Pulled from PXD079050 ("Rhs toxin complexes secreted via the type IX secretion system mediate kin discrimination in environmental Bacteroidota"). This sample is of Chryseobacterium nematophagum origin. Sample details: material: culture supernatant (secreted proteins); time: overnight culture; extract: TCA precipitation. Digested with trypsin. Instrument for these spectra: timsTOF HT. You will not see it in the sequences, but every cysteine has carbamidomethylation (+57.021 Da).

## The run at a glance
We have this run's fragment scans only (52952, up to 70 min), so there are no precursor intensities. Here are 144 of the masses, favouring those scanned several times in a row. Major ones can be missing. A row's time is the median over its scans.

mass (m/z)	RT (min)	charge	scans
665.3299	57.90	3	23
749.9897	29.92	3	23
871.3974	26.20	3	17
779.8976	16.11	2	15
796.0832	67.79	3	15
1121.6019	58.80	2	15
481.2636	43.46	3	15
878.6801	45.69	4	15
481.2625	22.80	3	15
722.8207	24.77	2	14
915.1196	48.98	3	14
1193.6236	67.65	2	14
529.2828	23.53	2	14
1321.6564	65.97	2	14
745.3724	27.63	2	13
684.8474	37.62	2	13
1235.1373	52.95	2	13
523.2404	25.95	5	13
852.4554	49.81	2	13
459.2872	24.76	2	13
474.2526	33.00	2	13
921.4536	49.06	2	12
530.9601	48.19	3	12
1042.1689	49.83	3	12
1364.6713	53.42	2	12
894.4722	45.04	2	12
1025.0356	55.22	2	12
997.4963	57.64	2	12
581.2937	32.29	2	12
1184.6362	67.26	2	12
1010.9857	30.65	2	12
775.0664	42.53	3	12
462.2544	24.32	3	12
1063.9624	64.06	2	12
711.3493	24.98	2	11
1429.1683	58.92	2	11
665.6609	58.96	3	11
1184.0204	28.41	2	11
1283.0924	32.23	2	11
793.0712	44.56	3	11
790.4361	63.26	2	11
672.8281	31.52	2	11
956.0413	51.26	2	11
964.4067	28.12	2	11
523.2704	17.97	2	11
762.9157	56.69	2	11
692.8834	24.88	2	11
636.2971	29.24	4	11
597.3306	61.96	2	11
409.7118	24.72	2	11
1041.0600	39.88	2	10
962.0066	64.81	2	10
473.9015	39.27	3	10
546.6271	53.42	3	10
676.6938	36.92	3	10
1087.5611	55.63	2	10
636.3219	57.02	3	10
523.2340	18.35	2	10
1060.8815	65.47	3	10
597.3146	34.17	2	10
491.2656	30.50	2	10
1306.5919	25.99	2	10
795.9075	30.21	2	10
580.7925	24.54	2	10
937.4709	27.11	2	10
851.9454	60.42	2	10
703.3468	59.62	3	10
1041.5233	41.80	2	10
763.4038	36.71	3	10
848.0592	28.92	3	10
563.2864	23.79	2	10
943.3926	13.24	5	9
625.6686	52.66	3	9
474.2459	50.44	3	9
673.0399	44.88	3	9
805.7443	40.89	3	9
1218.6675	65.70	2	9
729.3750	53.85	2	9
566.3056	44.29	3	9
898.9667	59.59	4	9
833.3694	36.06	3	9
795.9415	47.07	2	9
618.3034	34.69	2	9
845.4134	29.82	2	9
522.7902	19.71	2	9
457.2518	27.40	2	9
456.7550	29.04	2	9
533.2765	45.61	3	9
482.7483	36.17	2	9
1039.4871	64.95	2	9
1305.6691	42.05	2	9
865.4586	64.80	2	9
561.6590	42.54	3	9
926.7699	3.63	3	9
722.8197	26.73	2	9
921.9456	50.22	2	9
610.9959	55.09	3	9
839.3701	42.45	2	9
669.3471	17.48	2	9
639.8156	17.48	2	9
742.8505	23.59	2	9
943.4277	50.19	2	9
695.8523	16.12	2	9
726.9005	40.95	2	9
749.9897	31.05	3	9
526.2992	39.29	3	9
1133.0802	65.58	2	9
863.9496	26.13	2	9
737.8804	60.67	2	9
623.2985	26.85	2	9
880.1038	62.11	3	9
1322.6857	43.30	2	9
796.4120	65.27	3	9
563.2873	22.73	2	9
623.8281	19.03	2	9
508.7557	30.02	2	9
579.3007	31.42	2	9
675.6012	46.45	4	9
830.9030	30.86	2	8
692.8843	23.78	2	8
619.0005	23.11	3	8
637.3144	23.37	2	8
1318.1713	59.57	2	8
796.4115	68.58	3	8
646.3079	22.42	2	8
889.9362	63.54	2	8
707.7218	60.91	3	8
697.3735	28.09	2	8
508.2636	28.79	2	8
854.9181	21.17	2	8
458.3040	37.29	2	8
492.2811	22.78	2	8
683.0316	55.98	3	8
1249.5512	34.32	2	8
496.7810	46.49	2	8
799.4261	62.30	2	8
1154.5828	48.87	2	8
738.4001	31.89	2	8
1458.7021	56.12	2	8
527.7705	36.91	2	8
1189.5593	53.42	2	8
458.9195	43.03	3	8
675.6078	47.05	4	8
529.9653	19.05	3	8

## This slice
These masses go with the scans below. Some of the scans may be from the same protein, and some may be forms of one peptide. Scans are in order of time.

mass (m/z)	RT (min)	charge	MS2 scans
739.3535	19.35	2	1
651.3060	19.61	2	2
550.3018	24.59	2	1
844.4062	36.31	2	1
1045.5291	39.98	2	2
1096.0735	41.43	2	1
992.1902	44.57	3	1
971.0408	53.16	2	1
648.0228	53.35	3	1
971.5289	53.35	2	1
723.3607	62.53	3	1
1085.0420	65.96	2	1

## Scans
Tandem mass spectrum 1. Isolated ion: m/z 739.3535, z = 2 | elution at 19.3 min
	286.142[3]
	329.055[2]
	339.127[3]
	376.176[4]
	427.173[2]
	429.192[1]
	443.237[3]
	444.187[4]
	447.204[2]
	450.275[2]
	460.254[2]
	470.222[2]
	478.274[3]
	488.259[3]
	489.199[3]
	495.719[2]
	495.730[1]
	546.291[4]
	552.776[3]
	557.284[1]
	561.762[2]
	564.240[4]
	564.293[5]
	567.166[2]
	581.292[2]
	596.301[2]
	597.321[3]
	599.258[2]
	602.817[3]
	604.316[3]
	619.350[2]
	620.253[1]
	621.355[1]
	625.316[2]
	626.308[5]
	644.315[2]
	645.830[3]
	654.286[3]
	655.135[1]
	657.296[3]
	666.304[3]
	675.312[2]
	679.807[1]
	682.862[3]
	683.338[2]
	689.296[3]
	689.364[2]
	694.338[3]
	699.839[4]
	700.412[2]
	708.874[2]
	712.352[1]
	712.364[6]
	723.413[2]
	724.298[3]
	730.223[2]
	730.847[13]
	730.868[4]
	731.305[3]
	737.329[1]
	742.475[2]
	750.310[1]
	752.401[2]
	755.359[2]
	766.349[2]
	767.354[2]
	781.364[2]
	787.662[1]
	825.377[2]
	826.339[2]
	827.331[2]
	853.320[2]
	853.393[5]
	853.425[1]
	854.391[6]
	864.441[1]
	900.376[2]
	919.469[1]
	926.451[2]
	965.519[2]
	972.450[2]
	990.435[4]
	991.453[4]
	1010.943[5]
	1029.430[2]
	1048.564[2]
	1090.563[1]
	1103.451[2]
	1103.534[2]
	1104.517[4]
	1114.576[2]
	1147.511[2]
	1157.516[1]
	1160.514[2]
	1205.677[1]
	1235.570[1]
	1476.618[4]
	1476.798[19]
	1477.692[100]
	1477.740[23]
Explained peaks: y5+ = 564.29 | y7+ = 766.35 | y8+ = 853.39 | y9+ = 990.44 | y9++ = 495.73 | y10+ = 1103.53 | b5+ = 488.26 | b6+ = 625.32 | b7+ = 712.35 | b10+ = 1029.43 | b11+ = 1157.52 | b13++ = 666.30 | y5-H2O+ = 546.29 | y9-H2O+ = 972.45 | b7-H2O+ = 694.34 | b8-H2O+ = 781.36 | b13-H2O++ = 657.30 | a6+ = 597.32 | precursor-NH3++ = 730.85 | precursor+ = 1477.69
Candidate: GMSVLHSSDDKSSK (0.90)
From: a variant or close relative of T9SS C-terminal target domain-containing protein (D1632_15385, A0A3M7L8L5)

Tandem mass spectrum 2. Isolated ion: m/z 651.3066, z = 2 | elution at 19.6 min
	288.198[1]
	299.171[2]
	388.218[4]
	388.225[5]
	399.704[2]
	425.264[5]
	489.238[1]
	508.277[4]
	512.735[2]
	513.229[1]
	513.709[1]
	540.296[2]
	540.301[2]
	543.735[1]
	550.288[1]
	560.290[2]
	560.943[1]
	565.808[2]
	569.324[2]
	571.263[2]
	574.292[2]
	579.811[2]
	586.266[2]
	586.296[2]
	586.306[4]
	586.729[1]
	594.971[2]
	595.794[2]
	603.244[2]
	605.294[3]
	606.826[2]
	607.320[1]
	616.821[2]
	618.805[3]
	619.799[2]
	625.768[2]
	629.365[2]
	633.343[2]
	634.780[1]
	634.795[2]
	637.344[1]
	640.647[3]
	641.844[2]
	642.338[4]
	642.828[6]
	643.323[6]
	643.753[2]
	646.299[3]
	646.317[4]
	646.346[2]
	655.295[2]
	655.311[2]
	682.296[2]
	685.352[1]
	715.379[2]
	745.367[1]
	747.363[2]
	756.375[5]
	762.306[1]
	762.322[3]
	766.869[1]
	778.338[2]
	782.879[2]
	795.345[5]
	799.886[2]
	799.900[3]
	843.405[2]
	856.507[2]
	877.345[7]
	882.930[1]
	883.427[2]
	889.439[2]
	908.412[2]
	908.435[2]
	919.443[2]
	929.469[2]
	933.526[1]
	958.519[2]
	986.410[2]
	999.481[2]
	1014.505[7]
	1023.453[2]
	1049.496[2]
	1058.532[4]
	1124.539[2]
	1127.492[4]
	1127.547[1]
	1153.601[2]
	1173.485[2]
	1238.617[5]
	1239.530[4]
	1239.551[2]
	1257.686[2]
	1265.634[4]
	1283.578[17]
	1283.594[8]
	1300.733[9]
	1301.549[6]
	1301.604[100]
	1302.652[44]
Explained peaks: y2+ = 288.20 | y3+ = 425.26 | y4+ = 540.30 | y5+ = 655.31 | b7+ = 762.32 | b8+ = 877.35 | b10+ = 1127.49 | y7-H2O+ = 908.44 | y9-NH3+ = 1023.45 | precursor+ = 1301.60
Candidate: NFGGRDDDHLR (0.90)
From: T9SS C-terminal target domain-containing protein (D1632_15385, A0A3M7L8L5)

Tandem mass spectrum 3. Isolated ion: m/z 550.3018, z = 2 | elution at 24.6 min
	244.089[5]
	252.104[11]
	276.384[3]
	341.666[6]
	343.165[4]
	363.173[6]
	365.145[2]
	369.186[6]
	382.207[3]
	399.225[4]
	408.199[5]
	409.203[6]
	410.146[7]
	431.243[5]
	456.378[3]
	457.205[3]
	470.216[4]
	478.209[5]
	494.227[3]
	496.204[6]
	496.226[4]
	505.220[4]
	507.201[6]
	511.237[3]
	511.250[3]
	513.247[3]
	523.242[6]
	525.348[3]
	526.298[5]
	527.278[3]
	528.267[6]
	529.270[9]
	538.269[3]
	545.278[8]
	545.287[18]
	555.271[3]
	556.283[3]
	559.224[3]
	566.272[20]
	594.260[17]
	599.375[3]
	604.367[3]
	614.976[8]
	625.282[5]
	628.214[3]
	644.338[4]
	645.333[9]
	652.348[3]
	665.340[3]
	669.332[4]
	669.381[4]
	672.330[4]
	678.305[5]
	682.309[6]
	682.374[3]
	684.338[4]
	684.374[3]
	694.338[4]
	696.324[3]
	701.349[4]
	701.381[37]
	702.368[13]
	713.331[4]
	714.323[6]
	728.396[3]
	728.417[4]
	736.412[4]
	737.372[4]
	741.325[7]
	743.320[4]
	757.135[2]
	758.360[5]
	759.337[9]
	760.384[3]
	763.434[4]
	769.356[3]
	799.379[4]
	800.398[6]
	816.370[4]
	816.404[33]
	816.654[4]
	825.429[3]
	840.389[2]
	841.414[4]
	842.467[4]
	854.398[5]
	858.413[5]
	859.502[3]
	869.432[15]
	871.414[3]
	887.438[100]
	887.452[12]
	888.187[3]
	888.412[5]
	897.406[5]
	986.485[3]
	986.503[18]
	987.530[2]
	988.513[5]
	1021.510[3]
Explained peaks: y3+ = 431.24 | y4+ = 545.29 | y6+ = 701.38 | y7+ = 816.40 | y8+ = 887.44 | y9+ = 986.50 | b4+ = 399.23 | y4-H2O+ = 527.28 | y4-NH3+ = 528.27 | y6-NH3+ = 684.34 | y7-NH3+ = 799.38 | y8-H2O+ = 869.43 | internal-VADG = 343.17 | internal-GVNH = 408.20
Candidate: IVADGVNHFK (0.99)
From: Fe-S cluster assembly ATPase SufC (sufC, A0A3M7TCE6)

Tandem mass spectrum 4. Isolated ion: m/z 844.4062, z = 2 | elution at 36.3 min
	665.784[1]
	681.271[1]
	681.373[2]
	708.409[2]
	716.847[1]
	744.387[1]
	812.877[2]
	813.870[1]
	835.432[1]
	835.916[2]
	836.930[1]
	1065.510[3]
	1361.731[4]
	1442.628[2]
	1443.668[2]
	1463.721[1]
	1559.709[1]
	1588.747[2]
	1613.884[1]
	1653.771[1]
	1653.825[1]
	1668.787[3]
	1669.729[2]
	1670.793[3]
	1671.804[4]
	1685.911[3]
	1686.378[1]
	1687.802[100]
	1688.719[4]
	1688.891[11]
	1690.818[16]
Explained peaks: y5+ = 708.41 | y13+ = 1559.71 | b12+ = 1442.63 | precursor+ = 1687.80
Candidate: KTDNYGEGDYWIVK (0.60)
From: T9SS C-terminal target domain-containing protein (D1632_15385, A0A3M7L8L5), if the peptide is right

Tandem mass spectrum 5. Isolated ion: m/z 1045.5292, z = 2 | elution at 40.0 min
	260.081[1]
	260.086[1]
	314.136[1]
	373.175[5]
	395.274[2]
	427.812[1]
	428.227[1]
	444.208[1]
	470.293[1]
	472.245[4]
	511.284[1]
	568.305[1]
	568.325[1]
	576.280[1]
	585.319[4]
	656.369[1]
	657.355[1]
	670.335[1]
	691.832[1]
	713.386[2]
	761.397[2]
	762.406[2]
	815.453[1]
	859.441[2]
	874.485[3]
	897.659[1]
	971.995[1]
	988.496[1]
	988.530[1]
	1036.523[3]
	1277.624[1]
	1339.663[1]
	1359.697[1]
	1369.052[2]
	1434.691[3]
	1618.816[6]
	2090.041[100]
Explained peaks: y4+ = 576.28 | y6+ = 761.40 | y7+ = 874.49 | y13+ = 1434.69 | y15+ = 1618.82 | y16++ = 859.44 | b3+ = 260.09 | b4+ = 373.18 | b5+ = 472.25 | b6+ = 585.32 | b7+ = 656.37 | b8+ = 713.39 | precursor-H2O++ = 1036.52 | precursor+ = 2090.04
Candidate: DGSIVLAGTSGEELGKENWK (0.90)
From: T9SS C-terminal target domain-containing protein (D1632_15385, A0A3M7L8L5)

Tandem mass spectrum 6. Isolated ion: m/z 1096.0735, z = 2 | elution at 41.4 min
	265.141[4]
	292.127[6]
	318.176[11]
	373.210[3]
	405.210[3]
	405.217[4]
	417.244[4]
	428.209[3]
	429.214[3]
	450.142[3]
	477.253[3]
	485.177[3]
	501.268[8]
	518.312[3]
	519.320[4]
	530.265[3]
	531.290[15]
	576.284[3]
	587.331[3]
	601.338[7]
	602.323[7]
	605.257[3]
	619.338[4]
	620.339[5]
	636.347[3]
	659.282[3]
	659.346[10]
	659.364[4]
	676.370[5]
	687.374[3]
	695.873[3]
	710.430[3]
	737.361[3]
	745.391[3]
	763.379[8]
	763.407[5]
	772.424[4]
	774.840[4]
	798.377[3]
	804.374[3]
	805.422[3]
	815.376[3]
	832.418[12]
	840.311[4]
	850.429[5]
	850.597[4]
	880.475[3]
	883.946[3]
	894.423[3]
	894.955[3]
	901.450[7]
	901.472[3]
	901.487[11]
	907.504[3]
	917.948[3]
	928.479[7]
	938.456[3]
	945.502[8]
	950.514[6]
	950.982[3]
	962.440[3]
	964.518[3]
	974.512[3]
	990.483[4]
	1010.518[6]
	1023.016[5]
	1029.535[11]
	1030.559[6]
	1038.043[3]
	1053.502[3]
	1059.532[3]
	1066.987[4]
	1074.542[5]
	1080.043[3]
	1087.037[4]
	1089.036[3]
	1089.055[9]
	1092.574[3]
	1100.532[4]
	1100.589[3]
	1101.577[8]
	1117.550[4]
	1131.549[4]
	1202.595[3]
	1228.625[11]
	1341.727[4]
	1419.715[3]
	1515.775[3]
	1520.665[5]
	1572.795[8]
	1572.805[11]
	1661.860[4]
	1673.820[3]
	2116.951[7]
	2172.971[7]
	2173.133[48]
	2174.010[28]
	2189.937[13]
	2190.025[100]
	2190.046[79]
Explained peaks: y3+ = 318.18 | y4+ = 417.24 | y5+ = 531.29 | y6+ = 659.35 | y7+ = 772.42 | y8+ = 901.47 | y9+ = 1029.54 | y10+ = 1100.59 | y11+ = 1228.63 | y12+ = 1341.73 | y14+ = 1515.78 | y15+ = 1572.80 | y16+ = 1673.82 | y18++ = 950.51 | b2+ = 292.13 | b3+ = 405.21 | b5+ = 619.34 | b6+ = 676.37 | b7+ = 763.41 | b8+ = 850.43 | b13+ = 1419.72 | b4-NH3+ = 501.27 | b5-H2O+ = 601.34 | b5-NH3+ = 602.32 | b7-H2O+ = 745.39 | b8-H2O+ = 832.42 | b9-H2O+ = 945.50 | b10-NH3+ = 1074.54
Candidate: QYLITGSSIQAQELQNVGNK (0.99)
From: T9SS C-terminal target domain-containing protein (D1632_15385, A0A3M7L8L5)

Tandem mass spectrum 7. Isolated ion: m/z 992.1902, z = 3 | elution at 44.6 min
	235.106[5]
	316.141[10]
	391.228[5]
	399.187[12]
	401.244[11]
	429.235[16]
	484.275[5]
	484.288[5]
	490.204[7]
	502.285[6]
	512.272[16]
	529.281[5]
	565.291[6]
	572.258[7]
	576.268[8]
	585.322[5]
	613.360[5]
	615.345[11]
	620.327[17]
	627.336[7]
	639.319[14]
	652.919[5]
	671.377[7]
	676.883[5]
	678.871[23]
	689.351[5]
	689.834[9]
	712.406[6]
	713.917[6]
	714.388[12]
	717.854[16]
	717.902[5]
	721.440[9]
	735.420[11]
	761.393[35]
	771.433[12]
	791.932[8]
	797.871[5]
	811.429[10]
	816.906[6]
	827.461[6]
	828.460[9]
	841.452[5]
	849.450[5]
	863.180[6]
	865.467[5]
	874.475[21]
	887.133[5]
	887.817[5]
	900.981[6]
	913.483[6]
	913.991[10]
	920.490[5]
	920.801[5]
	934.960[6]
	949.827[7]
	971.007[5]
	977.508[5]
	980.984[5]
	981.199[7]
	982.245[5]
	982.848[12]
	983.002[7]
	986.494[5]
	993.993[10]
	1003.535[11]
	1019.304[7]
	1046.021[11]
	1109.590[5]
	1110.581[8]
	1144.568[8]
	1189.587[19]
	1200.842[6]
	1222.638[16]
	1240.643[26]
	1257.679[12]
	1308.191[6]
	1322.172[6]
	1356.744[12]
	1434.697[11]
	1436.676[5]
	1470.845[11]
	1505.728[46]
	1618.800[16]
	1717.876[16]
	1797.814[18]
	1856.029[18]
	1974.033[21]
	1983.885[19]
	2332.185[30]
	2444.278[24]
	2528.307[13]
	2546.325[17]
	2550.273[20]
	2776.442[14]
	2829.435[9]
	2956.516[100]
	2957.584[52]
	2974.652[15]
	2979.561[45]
Relative to scan 5, the neutral mass is about 884.50 Da heavier. The peaks in common include scan 5's y4+, y6+, y7+, y13+ and y15+. Shifted by that mass: scan 5's b3+ to 1144.57 (b11+ here), b4+ to 1257.68 (b12+ here), b5+ to 1356.74 (b13+ here).
Explained peaks: y4+ = 576.27 | y6+ = 761.39 | y7+ = 874.48 | y8+ = 1003.54 | y10+ = 1189.59 | y13+ = 1434.70 | y13++ = 717.85 | y14+ = 1505.73 | y15+ = 1618.80 | y16+ = 1717.88 | y21++ = 1109.59 | y22+ = 2332.19 | y24+ = 2546.33 | y25+++ = 887.13 | b4+ = 429.24 | b10++ = 529.28 | b11+ = 1144.57 | b12+ = 1257.68 | b13+ = 1356.74 | b13++ = 678.87 | b14++ = 735.42 | b25+ = 2528.31 | b5-H2O+ = 512.27 | b12-NH3+ = 1240.64 | b12-H2O++ = 620.33 | b17-NH3++ = 841.45 | b19-NH3++ = 913.48 | b20-H2O++ = 977.51 | a4+ = 401.24 | precursor-NH3+++ = 986.49 | b19-NH3++ M+1 = 913.99
Candidate: LSDITLNKDGSIVLAGTSGEELGKENWK (0.99)
From: T9SS C-terminal target domain-containing protein (D1632_15385, A0A3M7L8L5)

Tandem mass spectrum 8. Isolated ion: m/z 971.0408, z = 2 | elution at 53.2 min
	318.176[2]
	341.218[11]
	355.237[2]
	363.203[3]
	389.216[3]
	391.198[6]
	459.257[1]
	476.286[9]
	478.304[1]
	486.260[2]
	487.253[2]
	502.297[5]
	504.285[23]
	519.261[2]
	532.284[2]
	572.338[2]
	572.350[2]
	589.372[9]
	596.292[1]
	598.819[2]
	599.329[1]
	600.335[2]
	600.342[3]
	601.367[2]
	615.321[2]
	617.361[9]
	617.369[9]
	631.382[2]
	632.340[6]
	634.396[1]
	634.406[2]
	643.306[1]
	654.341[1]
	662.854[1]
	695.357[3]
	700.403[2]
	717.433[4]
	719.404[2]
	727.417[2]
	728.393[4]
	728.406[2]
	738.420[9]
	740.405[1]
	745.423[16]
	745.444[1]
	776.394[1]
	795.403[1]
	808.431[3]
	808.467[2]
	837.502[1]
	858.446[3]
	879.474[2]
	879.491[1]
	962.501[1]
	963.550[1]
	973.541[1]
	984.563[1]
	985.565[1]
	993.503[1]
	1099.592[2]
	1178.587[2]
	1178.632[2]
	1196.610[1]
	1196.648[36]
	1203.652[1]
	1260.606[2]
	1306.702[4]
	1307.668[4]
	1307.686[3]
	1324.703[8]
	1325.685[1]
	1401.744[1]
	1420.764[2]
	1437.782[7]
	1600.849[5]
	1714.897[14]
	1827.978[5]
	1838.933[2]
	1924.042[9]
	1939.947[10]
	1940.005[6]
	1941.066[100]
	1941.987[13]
Explained peaks: y3+ = 318.18 | y4+ = 389.22 | y5+ = 502.30 | y6+ = 601.37 | y7+ = 738.42 | y8+ = 837.50 | y9+ = 984.56 | y10+ = 1099.59 | y11+ = 1196.65 | y11++ = 598.82 | y12+ = 1324.70 | y12++ = 662.85 | y13+ = 1437.78 | y13++ = 719.40 | y14+ = 1600.85 | y15+ = 1714.90 | y16+ = 1827.98 | b3+ = 341.22 | b4+ = 504.29 | b5+ = 617.37 | b6+ = 745.42 | b10+ = 1203.65 | y11-H2O+ = 1178.63 | y12-H2O+ = 1306.70 | y12-NH3+ = 1307.67 | y12-NH3++ = 654.34 | y13-NH3+ = 1420.76 | b4-NH3+ = 487.25 | b5-NH3+ = 600.34 | b6-H2O+ = 727.42 | b6-NH3+ = 728.39 | a4+ = 476.29 | a5+ = 589.37 | a6+ = 717.43 | precursor-NH3++ = 962.50 | precursor+ = 1941.07 | internal-LNY = 391.20 | internal-NYIQ = 519.26 | internal-PDFVHV = 695.36
Candidate: LLNYIQPDFVHVLANGK (0.99)
From: Fe-S cluster assembly ATPase SufC (sufC, A0A3M7TCE6)

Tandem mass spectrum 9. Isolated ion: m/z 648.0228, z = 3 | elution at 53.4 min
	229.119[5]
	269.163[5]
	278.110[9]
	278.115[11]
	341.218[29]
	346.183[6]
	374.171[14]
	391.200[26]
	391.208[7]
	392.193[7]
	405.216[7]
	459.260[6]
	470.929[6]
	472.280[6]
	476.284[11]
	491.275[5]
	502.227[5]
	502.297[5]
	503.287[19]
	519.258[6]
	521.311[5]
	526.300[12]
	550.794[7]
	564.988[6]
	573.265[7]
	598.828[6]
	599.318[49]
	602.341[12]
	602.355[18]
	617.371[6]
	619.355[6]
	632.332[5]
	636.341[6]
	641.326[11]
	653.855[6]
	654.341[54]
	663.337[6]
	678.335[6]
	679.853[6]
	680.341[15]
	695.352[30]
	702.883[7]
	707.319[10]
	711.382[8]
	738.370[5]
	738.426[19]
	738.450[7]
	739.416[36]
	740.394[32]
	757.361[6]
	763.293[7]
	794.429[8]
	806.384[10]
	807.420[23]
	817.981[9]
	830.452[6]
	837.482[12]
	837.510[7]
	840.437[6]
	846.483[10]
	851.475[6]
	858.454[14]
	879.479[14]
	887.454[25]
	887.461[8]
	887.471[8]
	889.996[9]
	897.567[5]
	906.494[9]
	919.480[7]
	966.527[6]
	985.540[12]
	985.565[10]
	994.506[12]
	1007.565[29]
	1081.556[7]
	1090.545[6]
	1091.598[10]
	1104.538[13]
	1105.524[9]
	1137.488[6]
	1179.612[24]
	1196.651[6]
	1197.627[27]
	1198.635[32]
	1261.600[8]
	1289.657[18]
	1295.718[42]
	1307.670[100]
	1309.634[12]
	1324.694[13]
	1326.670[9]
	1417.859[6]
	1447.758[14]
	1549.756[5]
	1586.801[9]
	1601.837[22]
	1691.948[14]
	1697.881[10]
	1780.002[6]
Against scan 8, this peptide measures about 0.98 Da heavier. The peaks in common include scan 8's b3+ and b5+. Shifted by that mass: scan 8's y5+ to 503.29, y6+ to 602.36, y7+ to 739.42, y9+ to 985.54, y11+ to 1197.63.
Explained peaks: y5+ = 503.29 | y6+ = 602.36 | y7+ = 739.42 | y9+ = 985.54 | y10++ = 550.79 | y11+ = 1197.63 | y11++ = 599.32 | y12++ = 663.34 | y14+ = 1601.84 | y15++ = 858.45 | b3+ = 341.22 | b5+ = 617.37 | y11-H2O+ = 1179.61 | y12-H2O+ = 1307.67 | y12-H2O++ = 654.34 | y15-H2O+ = 1697.88 | b12-H2O++ = 711.38 | internal-LNY = 391.20 | internal-YIQ = 405.22 | internal-NYIQ = 519.26 | internal-PDFVHV = 695.35 | y11+ M+1 = 1198.64
Candidate: LLNYIQPDFVHVLAN(deam)GK (0.90)
From: Fe-S cluster assembly ATPase SufC (sufC, A0A3M7TCE6)

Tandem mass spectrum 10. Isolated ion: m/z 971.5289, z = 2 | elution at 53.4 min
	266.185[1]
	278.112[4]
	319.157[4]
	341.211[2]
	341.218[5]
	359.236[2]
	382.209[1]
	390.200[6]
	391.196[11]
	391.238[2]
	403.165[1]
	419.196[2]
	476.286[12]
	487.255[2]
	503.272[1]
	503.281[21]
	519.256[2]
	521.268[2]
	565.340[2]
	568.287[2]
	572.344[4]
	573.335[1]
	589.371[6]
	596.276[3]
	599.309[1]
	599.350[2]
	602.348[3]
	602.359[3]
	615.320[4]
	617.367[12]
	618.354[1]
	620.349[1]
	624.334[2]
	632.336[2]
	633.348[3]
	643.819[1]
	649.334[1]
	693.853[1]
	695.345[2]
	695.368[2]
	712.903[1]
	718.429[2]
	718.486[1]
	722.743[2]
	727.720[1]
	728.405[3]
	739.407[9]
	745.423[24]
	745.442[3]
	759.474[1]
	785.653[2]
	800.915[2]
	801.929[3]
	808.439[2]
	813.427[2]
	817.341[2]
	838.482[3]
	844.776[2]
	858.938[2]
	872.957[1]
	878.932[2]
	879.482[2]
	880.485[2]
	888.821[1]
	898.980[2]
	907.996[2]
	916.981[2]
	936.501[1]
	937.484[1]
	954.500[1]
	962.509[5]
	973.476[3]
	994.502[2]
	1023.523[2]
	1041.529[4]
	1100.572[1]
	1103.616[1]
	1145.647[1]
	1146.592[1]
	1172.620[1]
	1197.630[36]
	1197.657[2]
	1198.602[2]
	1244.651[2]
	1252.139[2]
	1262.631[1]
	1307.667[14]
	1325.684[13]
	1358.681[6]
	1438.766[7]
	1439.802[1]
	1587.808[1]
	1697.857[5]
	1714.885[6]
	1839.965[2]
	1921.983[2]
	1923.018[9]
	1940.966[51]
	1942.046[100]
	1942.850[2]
The same neutral mass and time as scan 9, whose b3+, b5+, y5+, y6+, y7+, y11+ and y11++ recur. So this is probably the same peptide, although on its own this scan gives no match.
Explained peaks: nothing assigned
Candidate: not identified

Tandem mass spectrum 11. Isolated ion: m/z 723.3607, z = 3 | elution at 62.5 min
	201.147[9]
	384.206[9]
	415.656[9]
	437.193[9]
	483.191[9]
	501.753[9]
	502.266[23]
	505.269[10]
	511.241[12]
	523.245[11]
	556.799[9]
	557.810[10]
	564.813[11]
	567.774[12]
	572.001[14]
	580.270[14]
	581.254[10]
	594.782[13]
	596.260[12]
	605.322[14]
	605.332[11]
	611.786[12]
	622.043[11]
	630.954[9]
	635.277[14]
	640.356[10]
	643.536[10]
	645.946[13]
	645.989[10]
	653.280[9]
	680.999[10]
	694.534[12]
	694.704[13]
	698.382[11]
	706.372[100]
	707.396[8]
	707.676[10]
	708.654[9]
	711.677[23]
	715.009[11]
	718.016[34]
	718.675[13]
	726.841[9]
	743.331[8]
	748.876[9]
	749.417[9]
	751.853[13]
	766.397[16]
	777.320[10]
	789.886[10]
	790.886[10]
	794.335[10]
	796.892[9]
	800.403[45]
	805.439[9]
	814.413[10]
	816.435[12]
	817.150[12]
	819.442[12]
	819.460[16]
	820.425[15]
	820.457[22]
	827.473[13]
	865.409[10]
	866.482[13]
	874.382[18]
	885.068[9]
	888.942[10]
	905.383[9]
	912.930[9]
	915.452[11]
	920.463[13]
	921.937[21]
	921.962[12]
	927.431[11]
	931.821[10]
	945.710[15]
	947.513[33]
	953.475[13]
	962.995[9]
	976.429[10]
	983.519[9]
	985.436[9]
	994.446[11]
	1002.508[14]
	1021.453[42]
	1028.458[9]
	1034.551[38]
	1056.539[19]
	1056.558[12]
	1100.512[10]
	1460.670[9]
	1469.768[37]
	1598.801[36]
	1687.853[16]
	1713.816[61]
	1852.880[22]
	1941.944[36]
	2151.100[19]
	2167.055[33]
Explained peaks: y5+ = 605.32 | y6+ = 706.37 | y7+ = 819.46 | y8+ = 947.51 | y9+ = 1034.55 | b8+ = 874.38 | b9+ = 1021.45
Candidate: NIQSSTQDFLSQITTTLDR (0.90)
From: T9SS C-terminal target domain-containing protein (D1632_15385, A0A3M7L8L5)

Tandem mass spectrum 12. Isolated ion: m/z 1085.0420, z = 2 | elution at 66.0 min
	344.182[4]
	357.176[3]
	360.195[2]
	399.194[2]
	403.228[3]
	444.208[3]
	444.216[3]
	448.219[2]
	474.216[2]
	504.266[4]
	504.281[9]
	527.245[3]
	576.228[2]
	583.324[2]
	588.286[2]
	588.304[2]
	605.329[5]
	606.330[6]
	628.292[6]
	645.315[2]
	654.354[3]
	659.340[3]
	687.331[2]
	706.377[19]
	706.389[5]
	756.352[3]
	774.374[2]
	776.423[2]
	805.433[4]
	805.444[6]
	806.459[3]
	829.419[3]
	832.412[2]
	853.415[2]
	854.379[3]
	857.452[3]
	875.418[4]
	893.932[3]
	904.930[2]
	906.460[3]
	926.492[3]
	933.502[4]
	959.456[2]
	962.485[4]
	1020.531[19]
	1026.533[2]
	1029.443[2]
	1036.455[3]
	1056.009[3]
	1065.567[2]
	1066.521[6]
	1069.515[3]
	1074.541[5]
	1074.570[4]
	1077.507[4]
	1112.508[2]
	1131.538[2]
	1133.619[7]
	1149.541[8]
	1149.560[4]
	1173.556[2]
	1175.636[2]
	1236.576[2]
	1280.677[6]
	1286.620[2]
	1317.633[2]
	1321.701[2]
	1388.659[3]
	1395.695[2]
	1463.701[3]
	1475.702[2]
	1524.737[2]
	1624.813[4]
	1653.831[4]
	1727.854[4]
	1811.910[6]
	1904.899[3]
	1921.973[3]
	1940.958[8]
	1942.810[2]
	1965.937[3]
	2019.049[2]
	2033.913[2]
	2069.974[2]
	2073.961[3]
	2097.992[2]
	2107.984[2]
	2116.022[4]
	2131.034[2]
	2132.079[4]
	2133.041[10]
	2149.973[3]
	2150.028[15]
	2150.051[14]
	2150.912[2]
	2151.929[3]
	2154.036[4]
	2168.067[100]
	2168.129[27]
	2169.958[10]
Explained peaks: y3+ = 403.23 | y4+ = 504.28 | y5+ = 605.33 | y6+ = 706.38 | y7+ = 805.44 | y8+ = 933.50 | y9+ = 1020.53 | y10+ = 1133.62 | y11+ = 1280.68 | y12+ = 1395.70 | y14+ = 1624.81 | y17+ = 1940.96 | b3+ = 357.18 | b4+ = 444.21 | b7+ = 774.37 | b9+ = 1036.46 | b10+ = 1149.54 | b11+ = 1236.58 | b13+ = 1463.70 | y5-NH3+ = 588.30 | y17-NH3++ = 962.49 | b5-H2O+ = 527.25 | b6-H2O+ = 628.29 | b7-H2O+ = 756.35 | b10-H2O+ = 1131.54
Candidate: DLQSTTQDFLSQVTTTLDR (0.99)
From: a variant or close relative of T9SS C-terminal target domain-containing protein (D1632_15385, A0A3M7L8L5)

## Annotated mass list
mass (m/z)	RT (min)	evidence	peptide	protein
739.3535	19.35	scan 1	GMSVLHSSDDKSSK	a variant or close relative of T9SS C-terminal target domain-containing protein (A0A3M7L8L5)
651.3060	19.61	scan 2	NFGGRDDDHLR	T9SS C-terminal target domain-containing protein (A0A3M7L8L5)
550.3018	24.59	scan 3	IVADGVNHFK	sufC
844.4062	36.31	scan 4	KTDNYGEGDYWIVK (uncertain)	T9SS C-terminal target domain-containing protein (A0A3M7L8L5), if the peptide is right
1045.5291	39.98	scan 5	DGSIVLAGTSGEELGKENWK	T9SS C-terminal target domain-containing protein (A0A3M7L8L5)
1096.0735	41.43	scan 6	QYLITGSSIQAQELQNVGNK	T9SS C-terminal target domain-containing protein (A0A3M7L8L5)
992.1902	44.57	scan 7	LSDITLNKDGSIVLAGTSGEELGKENWK	T9SS C-terminal target domain-containing protein (A0A3M7L8L5)
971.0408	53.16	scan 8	LLNYIQPDFVHVLANGK	sufC
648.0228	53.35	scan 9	LLNYIQPDFVHVLAN(deam)GK	sufC
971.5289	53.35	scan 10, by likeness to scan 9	LLNYIQPDFVHVLAN(deam)GK	sufC
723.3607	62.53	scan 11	NIQSSTQDFLSQITTTLDR	T9SS C-terminal target domain-containing protein (A0A3M7L8L5)
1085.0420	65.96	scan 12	DLQSTTQDFLSQVTTTLDR	a variant or close relative of T9SS C-terminal target domain-containing protein (A0A3M7L8L5)

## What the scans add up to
- Scans 1, 2, 5, 6, 7, 11 and 12: 7 peptides of T9SS C-terminal target domain-containing protein (D1632_15385, A0A3M7L8L5) or of its close relatives. Scan 4 may belong here too.
- Scans 3, 8 and 9: 2 peptides of Fe-S cluster assembly ATPase SufC (sufC, A0A3M7TCE6). These scans cover residues 184-193 and 208-224 of its 247 residues.